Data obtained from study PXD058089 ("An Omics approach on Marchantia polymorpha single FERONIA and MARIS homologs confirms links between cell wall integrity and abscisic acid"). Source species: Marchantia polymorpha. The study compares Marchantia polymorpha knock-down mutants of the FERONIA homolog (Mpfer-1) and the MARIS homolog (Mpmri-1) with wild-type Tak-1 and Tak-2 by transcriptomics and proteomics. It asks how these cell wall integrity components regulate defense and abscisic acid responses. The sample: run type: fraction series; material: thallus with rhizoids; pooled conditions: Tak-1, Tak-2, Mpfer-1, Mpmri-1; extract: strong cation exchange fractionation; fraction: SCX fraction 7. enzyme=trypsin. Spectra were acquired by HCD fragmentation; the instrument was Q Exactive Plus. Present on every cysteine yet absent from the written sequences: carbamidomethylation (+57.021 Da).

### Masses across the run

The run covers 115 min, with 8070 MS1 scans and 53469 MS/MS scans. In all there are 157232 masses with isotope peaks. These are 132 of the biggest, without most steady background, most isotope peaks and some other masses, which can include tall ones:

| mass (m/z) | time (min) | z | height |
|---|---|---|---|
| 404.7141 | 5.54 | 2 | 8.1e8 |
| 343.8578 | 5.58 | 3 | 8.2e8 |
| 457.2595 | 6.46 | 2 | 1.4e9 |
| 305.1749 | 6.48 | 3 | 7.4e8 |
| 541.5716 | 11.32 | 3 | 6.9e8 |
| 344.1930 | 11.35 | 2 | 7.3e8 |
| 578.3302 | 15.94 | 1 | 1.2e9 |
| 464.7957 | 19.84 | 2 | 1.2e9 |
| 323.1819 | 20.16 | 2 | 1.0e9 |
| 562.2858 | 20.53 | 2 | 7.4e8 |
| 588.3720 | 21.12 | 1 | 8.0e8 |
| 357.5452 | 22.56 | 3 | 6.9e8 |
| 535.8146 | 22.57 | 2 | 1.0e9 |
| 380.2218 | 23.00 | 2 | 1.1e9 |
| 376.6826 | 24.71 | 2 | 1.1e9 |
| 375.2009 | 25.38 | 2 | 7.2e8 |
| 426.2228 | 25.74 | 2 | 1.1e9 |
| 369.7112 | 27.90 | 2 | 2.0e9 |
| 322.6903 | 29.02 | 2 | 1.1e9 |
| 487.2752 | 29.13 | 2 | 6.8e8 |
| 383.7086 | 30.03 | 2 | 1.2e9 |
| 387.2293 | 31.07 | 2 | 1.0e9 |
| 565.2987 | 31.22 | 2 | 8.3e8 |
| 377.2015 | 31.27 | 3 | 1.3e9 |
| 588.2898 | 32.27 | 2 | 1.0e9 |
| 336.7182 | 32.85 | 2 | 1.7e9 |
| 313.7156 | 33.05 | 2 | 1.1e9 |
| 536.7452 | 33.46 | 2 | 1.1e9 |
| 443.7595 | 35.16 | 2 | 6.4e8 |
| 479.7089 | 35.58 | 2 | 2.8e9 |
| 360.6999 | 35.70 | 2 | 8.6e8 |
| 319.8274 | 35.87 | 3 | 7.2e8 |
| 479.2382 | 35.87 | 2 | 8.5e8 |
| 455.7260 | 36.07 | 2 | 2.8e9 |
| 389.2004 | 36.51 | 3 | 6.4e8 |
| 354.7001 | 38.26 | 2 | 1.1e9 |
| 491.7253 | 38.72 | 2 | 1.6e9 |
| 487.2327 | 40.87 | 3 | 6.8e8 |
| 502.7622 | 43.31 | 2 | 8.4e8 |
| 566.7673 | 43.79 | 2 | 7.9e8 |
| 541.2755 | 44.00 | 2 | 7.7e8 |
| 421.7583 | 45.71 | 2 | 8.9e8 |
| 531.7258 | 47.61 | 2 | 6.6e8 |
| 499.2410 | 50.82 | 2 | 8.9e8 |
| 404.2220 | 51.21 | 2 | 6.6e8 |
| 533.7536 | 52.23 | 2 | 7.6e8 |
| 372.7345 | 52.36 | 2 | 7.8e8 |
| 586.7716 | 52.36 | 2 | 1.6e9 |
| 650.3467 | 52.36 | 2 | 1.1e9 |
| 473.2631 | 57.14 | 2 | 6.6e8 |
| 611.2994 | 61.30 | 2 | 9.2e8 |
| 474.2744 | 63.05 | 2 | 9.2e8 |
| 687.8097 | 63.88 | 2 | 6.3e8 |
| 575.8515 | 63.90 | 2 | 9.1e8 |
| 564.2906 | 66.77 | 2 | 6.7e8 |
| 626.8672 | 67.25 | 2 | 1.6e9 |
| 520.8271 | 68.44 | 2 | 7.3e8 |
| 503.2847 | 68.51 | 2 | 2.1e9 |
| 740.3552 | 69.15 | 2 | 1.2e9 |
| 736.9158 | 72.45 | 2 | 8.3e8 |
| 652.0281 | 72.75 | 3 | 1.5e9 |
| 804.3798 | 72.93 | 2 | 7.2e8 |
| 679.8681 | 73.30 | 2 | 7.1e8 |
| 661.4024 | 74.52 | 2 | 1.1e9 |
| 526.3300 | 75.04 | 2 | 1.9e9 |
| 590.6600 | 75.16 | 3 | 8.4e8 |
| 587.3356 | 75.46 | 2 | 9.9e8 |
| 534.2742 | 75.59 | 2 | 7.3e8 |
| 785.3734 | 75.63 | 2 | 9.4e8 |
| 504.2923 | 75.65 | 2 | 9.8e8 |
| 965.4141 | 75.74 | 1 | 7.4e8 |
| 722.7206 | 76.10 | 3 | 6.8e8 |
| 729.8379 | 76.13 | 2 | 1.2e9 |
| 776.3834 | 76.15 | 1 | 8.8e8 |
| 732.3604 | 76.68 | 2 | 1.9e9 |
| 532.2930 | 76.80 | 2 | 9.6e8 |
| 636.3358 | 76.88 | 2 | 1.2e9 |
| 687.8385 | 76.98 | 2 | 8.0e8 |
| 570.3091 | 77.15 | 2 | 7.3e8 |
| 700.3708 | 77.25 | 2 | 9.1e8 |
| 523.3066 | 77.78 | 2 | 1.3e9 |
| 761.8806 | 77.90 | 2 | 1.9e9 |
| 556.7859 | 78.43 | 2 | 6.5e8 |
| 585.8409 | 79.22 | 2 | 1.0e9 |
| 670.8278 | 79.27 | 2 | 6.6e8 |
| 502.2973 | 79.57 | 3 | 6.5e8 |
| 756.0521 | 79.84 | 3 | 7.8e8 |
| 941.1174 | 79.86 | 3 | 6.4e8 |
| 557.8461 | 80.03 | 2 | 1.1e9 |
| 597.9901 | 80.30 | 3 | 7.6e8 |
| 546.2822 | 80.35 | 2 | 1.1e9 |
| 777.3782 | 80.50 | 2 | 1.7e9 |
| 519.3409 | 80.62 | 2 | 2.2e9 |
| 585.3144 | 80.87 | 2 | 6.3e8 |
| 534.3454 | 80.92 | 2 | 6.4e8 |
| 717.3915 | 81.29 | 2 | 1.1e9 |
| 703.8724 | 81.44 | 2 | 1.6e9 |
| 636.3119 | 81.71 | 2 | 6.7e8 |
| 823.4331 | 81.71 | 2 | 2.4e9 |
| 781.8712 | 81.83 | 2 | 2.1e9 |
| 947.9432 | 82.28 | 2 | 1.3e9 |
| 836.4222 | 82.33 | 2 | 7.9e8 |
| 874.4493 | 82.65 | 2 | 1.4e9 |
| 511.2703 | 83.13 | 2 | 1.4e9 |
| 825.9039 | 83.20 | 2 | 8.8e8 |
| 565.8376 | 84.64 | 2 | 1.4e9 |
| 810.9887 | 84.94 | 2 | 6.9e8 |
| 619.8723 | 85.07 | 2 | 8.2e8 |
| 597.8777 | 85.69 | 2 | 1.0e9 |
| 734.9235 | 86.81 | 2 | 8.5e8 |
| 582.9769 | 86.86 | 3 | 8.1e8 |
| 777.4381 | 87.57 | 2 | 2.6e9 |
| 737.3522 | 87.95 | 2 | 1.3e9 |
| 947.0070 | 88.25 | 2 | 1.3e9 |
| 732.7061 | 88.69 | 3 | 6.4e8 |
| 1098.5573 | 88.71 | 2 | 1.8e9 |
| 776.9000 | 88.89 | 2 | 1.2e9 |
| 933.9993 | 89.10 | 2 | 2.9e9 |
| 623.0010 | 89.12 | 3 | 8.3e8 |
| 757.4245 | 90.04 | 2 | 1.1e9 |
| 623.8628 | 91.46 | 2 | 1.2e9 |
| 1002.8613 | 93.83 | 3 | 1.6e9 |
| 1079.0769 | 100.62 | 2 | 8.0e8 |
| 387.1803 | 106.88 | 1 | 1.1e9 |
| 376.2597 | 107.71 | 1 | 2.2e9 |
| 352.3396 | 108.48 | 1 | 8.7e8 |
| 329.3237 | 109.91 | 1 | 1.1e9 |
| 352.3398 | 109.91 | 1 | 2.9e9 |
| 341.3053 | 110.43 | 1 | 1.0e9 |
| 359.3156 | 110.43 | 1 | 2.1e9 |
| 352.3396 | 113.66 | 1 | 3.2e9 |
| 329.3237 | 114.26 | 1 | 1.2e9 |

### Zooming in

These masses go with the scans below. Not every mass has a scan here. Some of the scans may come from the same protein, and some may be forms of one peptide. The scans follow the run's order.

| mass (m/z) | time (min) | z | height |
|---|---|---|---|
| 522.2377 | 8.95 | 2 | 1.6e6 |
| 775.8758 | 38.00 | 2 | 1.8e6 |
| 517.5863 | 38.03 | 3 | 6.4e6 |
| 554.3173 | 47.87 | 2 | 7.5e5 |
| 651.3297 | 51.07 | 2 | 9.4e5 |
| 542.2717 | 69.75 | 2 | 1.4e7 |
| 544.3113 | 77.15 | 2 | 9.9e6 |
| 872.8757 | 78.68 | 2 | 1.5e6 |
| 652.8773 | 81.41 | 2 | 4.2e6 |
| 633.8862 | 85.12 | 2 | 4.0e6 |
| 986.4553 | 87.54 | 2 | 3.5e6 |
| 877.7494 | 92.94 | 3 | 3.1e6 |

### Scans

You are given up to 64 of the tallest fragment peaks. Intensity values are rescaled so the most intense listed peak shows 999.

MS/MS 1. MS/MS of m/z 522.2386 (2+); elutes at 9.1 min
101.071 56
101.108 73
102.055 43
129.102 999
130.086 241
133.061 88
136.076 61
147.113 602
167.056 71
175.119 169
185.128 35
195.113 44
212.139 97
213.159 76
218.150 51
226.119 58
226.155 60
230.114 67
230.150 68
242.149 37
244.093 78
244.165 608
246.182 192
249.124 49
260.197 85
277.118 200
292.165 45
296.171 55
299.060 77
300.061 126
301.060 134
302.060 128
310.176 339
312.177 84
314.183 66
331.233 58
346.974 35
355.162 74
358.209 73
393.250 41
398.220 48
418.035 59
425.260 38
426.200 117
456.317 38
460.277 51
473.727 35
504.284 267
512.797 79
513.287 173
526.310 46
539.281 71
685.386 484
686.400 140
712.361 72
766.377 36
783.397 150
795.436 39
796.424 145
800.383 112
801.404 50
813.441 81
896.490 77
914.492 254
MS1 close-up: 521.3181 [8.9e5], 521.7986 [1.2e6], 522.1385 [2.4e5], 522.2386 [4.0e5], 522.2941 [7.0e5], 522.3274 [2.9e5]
Explained peaks: 175.119 = y1 +R | 312.177 = y2 +H | 425.260 = y3 +L | 526.310 = y4 +T | 800.383 = y6 +NC | 244.093 = b2 +DQ | 101.071 = immonium Q
Sequences that fit:
- DQNCTLHR (0.75)
- something else (0.25)
Source protein: Lipoxygenase domain-containing protein (AXG93_312s1140, A0A176W6R5), if the peptide is right
Probably mixed in: KTQPQEAIK (2+, m/z 521.80): 147.113 = y1 | 230.150 = b2 | 260.197 = y2 | 331.233 = y3 | 358.209 = b3 | 460.277 = y4 | 685.386 = y6 | 712.361 = b6 | 783.397 = b7 | 813.441 = y7 | 914.492 = y8

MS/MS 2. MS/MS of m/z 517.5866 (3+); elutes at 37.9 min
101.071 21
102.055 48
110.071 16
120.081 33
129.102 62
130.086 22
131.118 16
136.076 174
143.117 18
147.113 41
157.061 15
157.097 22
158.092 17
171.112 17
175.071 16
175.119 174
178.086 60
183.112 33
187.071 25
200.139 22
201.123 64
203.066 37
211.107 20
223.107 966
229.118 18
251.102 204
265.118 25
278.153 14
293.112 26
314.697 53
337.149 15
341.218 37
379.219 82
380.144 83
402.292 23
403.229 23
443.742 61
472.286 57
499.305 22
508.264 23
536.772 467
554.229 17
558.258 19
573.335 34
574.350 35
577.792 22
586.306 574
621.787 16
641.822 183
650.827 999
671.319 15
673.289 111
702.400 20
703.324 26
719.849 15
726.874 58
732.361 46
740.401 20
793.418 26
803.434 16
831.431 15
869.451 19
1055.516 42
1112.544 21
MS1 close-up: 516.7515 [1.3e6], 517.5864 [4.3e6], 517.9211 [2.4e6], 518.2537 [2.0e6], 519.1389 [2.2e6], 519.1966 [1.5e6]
Explained peaks: 175.119 = y1 +R | 472.286 = y4 +PTV | 314.697 = y5 2+ +R | 379.219 = y6 2+ +E | 443.742 = y7 2+ +E | 508.264 = y8 2+ +E | 536.772 = y9 2+ +G | 586.306 = y10 2+ +V | 650.827 = y11 2+ +E | 732.361 = y12 2+ +Y | 251.102 = b2 +SY | 380.144 = b3 +E | 158.092 = y1-NH3 | 740.401 = y6-NH3 | 869.451 = y7-NH3 | 1055.516 = y9-NH3 | 577.792 = y10-NH3 2+ | 641.822 = y11-H2O 2+ | 223.107 = a2 | 129.102 = internal VG-CO | 157.097 = internal VG | 183.112 = internal TV-H2O | 187.071 = internal GE | 201.123 = internal TV | 211.107 = internal EV-H2O | 229.118 = internal EV | 265.118 = internal YE-CO | 293.112 = internal YE | 102.055 = immonium E | 136.076 = immonium Y
Sequences that fit:
- SYEVGEEERPTVR (0.99)
Source protein: Fe2OG dioxygenase domain-containing protein (Mp_1g11700, A0AAF6AP35)

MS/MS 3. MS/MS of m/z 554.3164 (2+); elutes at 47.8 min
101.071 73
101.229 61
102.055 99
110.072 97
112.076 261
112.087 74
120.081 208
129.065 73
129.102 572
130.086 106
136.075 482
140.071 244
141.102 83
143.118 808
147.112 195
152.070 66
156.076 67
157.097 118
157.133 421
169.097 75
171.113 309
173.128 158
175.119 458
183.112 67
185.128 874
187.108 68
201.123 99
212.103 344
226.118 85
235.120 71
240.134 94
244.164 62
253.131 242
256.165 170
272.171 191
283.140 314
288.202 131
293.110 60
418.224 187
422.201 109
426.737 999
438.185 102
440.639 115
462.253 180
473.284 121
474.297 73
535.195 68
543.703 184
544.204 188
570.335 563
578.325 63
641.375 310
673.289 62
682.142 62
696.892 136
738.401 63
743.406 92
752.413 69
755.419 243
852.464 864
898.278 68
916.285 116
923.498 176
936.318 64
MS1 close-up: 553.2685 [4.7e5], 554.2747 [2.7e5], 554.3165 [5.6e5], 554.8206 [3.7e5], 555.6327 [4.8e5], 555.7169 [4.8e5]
Explained peaks: 175.119 = y1 +R | 288.202 = y2 +L | 473.284 = y4 +NA | 570.335 = y5 +P | 641.375 = y6 +A | 755.419 = y7 +N | 852.464 = y8 +P | 426.737 = y8 2+ | 923.498 = y9 +A | 462.253 = y9 2+ | 185.128 = b2 +AL | 256.165 = b3 +A | 418.224 = y8-NH3 2+ | 157.133 = a2 | 141.102 = internal AP-CO | 169.097 = internal AP | 212.103 = internal PN | 283.140 = internal APN | 112.087 = immonium R-NH3
Sequences that fit:
- ALAPNAPNALR (0.99)
Source protein: Fe2OG dioxygenase domain-containing protein (Mp_1g11700, A0AAF6AP35)

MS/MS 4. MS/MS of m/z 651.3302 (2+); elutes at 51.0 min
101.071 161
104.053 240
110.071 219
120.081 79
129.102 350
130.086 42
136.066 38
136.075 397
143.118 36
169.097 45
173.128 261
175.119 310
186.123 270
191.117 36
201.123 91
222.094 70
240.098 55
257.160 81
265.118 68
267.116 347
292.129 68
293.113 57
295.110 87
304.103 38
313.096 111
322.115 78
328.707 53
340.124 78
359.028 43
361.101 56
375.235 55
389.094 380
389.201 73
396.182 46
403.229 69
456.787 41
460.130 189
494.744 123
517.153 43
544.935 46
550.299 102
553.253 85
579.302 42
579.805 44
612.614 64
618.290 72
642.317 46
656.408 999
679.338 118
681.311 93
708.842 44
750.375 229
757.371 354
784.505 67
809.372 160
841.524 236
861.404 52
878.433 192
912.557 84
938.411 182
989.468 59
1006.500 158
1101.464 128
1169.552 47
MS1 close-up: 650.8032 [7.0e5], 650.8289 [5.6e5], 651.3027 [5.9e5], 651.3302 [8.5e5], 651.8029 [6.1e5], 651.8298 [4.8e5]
Explained peaks: nothing assigned
Sequences that fit: none found
Part of the spectrum fits: MYQQAEFVER (2+, m/z 650.80): 175.119 = y1 | 295.110 = b2 | 403.229 = y3 | 550.299 = y4 | 679.338 = y5 | 750.375 = y6 | 878.433 = y7 | 1006.500 = y8 | 1169.552 = y9

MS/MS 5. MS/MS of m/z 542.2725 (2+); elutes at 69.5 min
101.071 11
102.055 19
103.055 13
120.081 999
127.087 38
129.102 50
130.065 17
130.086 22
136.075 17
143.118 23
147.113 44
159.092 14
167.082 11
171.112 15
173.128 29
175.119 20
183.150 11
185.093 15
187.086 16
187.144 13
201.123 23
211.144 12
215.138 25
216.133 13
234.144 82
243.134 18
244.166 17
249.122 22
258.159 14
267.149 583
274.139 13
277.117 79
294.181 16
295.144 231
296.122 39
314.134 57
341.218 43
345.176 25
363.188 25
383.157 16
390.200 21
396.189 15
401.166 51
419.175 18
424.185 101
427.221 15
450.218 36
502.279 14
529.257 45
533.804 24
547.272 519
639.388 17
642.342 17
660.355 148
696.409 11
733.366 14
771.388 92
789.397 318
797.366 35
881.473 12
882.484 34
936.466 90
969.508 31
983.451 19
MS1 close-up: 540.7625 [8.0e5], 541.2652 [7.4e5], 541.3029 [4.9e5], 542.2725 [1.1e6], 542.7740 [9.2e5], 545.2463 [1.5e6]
Explained peaks: 147.113 = y1 +K | 234.144 = y2 +S | 363.188 = y3 +E | 450.218 = y4 +S | 547.272 = y5 +P | 274.139 = y5 2+ | 660.355 = y6 +L | 789.397 = y7 +E | 936.466 = y8 +F | 295.144 = b2 +FF | 424.185 = b3 +E | 129.102 = y1-H2O | 130.086 = y1-NH3 | 216.133 = y2-H2O | 345.176 = y3-H2O | 529.257 = y5-H2O | 642.342 = y6-H2O | 771.388 = y7-H2O | 267.149 = a2 | 396.189 = a3 | 167.082 = internal PS-H2O | 183.150 = internal LP-CO | 185.093 = internal PS | 211.144 = internal LP | 215.138 = internal EL-CO | 243.134 = internal EL | 249.122 = internal FE-CO | 277.117 = internal FE | 296.122 = internal PSE-H2O | 314.134 = internal PSE | 390.200 = internal FEL | 401.166 = internal PSES | 427.221 = internal ELPS | 102.055 = immonium E | 120.081 = immonium F
Sequences that fit:
- FFELPSESK (0.99)
Source protein: Fe2OG dioxygenase domain-containing protein (Mp_1g11700, A0AAF6AP35)

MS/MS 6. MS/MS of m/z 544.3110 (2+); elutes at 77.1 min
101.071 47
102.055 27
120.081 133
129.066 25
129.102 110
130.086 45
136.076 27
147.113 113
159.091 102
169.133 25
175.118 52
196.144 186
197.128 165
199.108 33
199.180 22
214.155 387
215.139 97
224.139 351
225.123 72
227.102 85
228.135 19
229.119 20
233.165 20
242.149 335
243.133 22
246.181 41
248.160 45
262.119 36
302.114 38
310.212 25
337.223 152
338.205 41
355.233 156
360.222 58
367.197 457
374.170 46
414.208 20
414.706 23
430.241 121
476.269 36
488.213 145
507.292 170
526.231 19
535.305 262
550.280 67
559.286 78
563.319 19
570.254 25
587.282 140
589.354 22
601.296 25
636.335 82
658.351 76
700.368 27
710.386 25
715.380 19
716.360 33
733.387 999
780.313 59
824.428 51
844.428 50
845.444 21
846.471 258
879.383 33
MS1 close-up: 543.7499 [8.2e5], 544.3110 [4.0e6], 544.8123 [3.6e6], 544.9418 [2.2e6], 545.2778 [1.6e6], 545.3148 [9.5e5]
Explained peaks: 147.113 = y1 +K | 246.181 = y2 +V | 360.222 = y3 +N | 507.292 = y4 +F | 636.335 = y5 +E | 733.387 = y6 +P | 367.197 = y6 2+ | 846.471 = y7 +I | 242.149 = b2 +QL | 355.233 = b3 +I | 129.102 = y1-H2O | 130.086 = y1-NH3 | 715.380 = y6-H2O | 716.360 = y6-NH3 | 224.139 = b2-H2O | 225.123 = b2-NH3 | 337.223 = b3-H2O | 338.205 = b3-NH3 | 563.319 = b5-H2O | 710.386 = b6-H2O | 824.428 = b7-H2O | 101.071 = a1 | 214.155 = a2 | 535.305 = p-H2O 2+ | 199.108 = internal PE-CO | 227.102 = internal PE | 262.119 = internal FN | 374.170 = internal PEF | 488.213 = internal PEFN | 587.282 = internal PEFNV | 102.055 = immonium E | 120.081 = immonium F
Sequences that fit:
- QLIPEFNVK (0.99)
Source protein: Lipoxygenase domain-containing protein (AXG93_312s1140, A0A176W6R5)

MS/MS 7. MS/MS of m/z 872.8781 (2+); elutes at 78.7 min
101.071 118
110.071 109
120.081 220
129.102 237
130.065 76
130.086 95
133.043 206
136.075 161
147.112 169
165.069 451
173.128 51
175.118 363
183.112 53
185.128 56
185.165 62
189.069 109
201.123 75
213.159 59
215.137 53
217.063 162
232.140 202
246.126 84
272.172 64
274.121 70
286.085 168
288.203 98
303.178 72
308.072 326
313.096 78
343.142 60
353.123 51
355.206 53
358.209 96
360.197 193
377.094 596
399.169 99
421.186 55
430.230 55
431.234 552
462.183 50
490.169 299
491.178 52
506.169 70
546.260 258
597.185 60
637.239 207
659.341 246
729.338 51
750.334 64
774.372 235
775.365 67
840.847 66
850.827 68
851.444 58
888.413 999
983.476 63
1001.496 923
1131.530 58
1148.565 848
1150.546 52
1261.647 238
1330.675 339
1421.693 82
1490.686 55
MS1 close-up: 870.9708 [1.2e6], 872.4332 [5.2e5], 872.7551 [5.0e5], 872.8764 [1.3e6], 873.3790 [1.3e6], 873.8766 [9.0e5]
Explained peaks: nothing assigned
Sequences that fit: unassigned

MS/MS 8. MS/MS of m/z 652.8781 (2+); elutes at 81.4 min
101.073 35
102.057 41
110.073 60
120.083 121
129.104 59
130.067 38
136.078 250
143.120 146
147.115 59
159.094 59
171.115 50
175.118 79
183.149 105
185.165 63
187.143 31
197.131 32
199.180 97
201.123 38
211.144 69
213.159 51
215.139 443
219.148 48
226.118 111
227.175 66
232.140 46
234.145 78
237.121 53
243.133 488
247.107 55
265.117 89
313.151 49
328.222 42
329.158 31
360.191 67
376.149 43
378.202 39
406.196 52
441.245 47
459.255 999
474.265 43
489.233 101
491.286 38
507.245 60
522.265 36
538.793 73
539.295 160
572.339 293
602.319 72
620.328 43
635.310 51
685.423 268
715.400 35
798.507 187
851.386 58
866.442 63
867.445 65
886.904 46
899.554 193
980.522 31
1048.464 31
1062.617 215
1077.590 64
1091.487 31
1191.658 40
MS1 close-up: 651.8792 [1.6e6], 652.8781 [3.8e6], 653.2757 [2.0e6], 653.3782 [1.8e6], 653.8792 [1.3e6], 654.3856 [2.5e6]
Explained peaks: 147.115 = y1 +K | 234.145 = y2 +S | 459.255 = y4 +PQ | 572.339 = y5 +L | 685.423 = y6 +L | 798.507 = y7 +L | 899.554 = y8 +T | 1062.617 = y9 +Y | 1191.658 = y10 +E | 243.133 = b2 +LE | 406.196 = b3 +Y | 507.245 = b4 +T | 620.328 = b5 +L | 441.245 = y4-H2O | 489.233 = b4-H2O | 602.319 = b5-H2O | 715.400 = b6-H2O | 215.139 = a2 | 378.202 = a3 | 183.149 = internal LP-CO | 199.180 = internal LL-CO | 211.144 = internal LP | 226.118 = internal PQ | 227.175 = internal LL | 237.121 = internal YT-CO | 247.107 = internal YT-H2O | 265.117 = internal YT | 313.151 = internal PQS | 328.222 = internal TLL | 491.286 = internal YTLL | 136.078 = immonium Y
Sequences that fit:
- LEYTLLLPQSK (0.99)
Source protein: Lipoxygenase domain-containing protein (AXG93_312s1140, A0A176W6R5)

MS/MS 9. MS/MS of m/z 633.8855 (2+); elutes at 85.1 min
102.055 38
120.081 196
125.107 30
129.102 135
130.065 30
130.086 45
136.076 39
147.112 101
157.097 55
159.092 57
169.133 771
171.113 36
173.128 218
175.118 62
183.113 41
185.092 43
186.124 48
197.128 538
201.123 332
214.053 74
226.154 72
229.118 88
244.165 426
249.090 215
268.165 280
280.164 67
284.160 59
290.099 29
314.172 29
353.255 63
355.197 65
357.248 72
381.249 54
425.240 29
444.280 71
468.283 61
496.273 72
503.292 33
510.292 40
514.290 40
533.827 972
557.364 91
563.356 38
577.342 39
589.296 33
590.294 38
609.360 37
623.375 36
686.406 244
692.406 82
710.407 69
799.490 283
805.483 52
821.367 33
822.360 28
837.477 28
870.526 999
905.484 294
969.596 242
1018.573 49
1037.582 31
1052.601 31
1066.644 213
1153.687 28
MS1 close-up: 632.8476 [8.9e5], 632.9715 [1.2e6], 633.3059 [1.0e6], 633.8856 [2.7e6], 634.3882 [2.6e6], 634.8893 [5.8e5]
Explained peaks: 147.112 = y1 +K | 244.165 = y2 +P | 357.248 = y3 +L | 444.280 = y4 +S | 557.364 = y5 +L | 686.406 = y6 +E | 799.490 = y7 +I | 870.526 = y8 +A | 969.596 = y9 +V | 1066.644 = y10 +P | 533.827 = y10 2+ | 1153.687 = y11 +S | 577.342 = y11 2+ | 201.123 = b2 +LS | 468.283 = b5 +PVA | 710.407 = b7 +IE | 129.102 = y1-H2O | 130.086 = y1-NH3 | 226.154 = y2-H2O | 183.113 = b2-H2O | 280.164 = b3-H2O | 563.356 = b6-H2O | 805.483 = b8-H2O | 173.128 = a2 | 157.097 = internal SP-CO | 169.133 = internal PV-CO | 171.113 = internal VA | 185.092 = internal SP | 197.128 = internal PV | 268.165 = internal PVA | 284.160 = internal SPV | 314.172 = internal AIE | 355.197 = internal SPVA | 381.249 = internal PVAI | 510.292 = internal PVAIE | 623.375 = internal PVAIEL | 102.055 = immonium E
Sequences that fit:
- LSPVAIELSLPK (0.99)
Source protein: Lipoxygenase domain-containing protein (AXG93_312s1140, A0A176W6R5)

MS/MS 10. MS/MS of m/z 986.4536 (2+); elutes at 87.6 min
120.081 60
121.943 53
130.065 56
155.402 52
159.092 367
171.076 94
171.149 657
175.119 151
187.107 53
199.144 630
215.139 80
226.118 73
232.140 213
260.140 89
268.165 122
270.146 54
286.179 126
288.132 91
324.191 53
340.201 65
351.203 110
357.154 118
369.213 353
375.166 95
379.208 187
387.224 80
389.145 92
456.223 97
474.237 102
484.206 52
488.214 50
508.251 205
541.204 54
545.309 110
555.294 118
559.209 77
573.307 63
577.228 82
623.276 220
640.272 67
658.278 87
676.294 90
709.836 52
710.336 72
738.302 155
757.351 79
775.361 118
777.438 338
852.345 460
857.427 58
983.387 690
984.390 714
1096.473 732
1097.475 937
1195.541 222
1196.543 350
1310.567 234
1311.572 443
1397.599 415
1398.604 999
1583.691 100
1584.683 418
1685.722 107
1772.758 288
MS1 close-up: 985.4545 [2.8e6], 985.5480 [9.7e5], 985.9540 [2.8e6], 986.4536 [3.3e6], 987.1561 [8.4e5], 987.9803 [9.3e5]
Explained peaks: 175.119 = y1 +R | 232.140 = y2 +G | 379.208 = y3 +F | 508.251 = y4 +E | 623.276 = y5 +D | 738.302 = y6 +D | 852.345 = y7 +N | 983.387 = y8 +M | 1096.473 = y9 +L | 1195.541 = y10 +V | 1310.567 = y11 +D | 1397.599 = y12 +S | 1583.691 = y13 +W | 199.144 = b2 +VV | 286.179 = b3 +S | 387.224 = b4 +T | 573.307 = b5 +W | 775.361 = b7 +SD | 268.165 = b3-H2O | 369.213 = b4-H2O | 555.294 = b5-H2O | 757.351 = b7-H2O | 171.149 = a2 | 545.309 = a5 | 187.107 = internal VS | 260.140 = internal TW-CO | 288.132 = internal TW | 357.154 = internal STW-H2O | 375.166 = internal STW | 389.145 = internal WSD | 474.237 = internal VSTW | 488.214 = internal WSDV | 120.081 = immonium F | 159.092 = immonium W | 984.390 = y8 M+1 | 1097.475 = y9 M+1 | 1196.543 = y10 M+1 | 1311.572 = y11 M+1 | 1398.604 = y12 M+1 | 1584.683 = y13 M+1
Sequences that fit:
- VVSTWSDVLMNDDEFGR isolated at M+2 (0.99)
Source protein: Lipoxygenase domain-containing protein (AXG93_312s1140, A0A176W6R5)

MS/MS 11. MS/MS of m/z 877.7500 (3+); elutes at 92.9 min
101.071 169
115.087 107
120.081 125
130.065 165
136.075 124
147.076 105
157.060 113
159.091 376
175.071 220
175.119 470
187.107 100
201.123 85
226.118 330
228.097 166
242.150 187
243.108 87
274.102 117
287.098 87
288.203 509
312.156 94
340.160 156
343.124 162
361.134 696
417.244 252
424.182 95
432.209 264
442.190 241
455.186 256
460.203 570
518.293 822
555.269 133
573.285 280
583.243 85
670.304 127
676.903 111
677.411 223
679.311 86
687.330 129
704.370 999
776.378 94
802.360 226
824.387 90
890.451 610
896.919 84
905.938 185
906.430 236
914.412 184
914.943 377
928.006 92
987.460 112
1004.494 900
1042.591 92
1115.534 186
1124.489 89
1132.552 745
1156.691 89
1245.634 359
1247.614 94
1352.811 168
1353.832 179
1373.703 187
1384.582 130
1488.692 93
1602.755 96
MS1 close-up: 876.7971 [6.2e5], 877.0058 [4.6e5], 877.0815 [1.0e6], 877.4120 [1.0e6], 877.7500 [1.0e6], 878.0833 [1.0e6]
Explained peaks: 175.119 = y1 +R | 288.203 = y2 +L | 417.244 = y3 +E | 518.293 = y4 +T | 704.370 = y5 +W | 890.451 = y6 +W | 1004.494 = y7 +N | 1132.552 = y8 +Q | 1245.634 = y9 +L | 1373.703 = y11 +GA | 1602.755 = y13 +ND | 175.071 = b2 +SS | 361.134 = b4 +AD | 460.203 = b5 +V | 573.285 = b6 +L | 687.330 = b7 +N | 802.360 = b8 +D | 987.460 = y7-NH3 | 1115.534 = y8-NH3 | 157.060 = b2-H2O | 228.097 = b3-H2O | 343.124 = b4-H2O | 442.190 = b5-H2O | 670.304 = b7-NH3 | 1124.489 = b11-NH3 | 147.076 = a2 | 432.209 = a5 | 226.118 = internal PQ | 242.150 = internal LQ | 243.108 = internal QN | 274.102 = internal SAD | 287.098 = internal NDG | 340.160 = internal PQN | 455.186 = internal NDPQ | 583.243 = internal PQNDGA | 101.071 = immonium Q | 159.091 = immonium W
Sequences that fit:
- SSADVLNDPQNDGALQNWWTELR isolated at M+2 (0.98)
Source protein: Lipoxygenase domain-containing protein (AXG93_312s1140, A0A176W6R5)

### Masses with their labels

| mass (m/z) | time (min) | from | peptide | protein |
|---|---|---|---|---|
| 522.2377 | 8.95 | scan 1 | DQNCTLHR (uncertain) | Lipoxygenase domain-containing protein (A0A176W6R5), if the peptide is right |
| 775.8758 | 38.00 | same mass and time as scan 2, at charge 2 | SYEVGEEERPTVR | Fe2OG dioxygenase domain-containing protein (A0AAF6AP35) |
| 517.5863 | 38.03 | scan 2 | SYEVGEEERPTVR | Fe2OG dioxygenase domain-containing protein (A0AAF6AP35) |
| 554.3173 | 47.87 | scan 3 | ALAPNAPNALR | Fe2OG dioxygenase domain-containing protein (A0AAF6AP35) |
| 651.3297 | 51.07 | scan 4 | unlabelled | - |
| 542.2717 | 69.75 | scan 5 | FFELPSESK | Fe2OG dioxygenase domain-containing protein (A0AAF6AP35) |
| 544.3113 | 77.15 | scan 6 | QLIPEFNVK | Lipoxygenase domain-containing protein (A0A176W6R5) |
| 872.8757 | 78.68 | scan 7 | unlabelled | - |
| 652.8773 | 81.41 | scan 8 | LEYTLLLPQSK | Lipoxygenase domain-containing protein (A0A176W6R5) |
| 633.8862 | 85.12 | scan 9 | LSPVAIELSLPK | Lipoxygenase domain-containing protein (A0A176W6R5) |
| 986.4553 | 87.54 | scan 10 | VVSTWSDVLMNDDEFGR isolated at M+2 | Lipoxygenase domain-containing protein (A0A176W6R5) |
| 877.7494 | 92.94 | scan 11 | SSADVLNDPQNDGALQNWWTELR isolated at M+2 | Lipoxygenase domain-containing protein (A0A176W6R5) |

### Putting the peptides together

- Scans 2, 3 and 5: 3 peptides of Fe2OG dioxygenase domain-containing protein (Mp_1g11700, A0AAF6AP35). These scans cover residues 24-34, 100-112 and 170-178 of its 432 residues.
- Scans 6, 8, 9, 10 and 11: 5 peptides of Lipoxygenase domain-containing protein (AXG93_312s1140, A0A176W6R5). These scans cover residues 351-367, 460-471, 674-696, 754-762 and 893-903 of its 917 residues. Scan 1 may belong here too.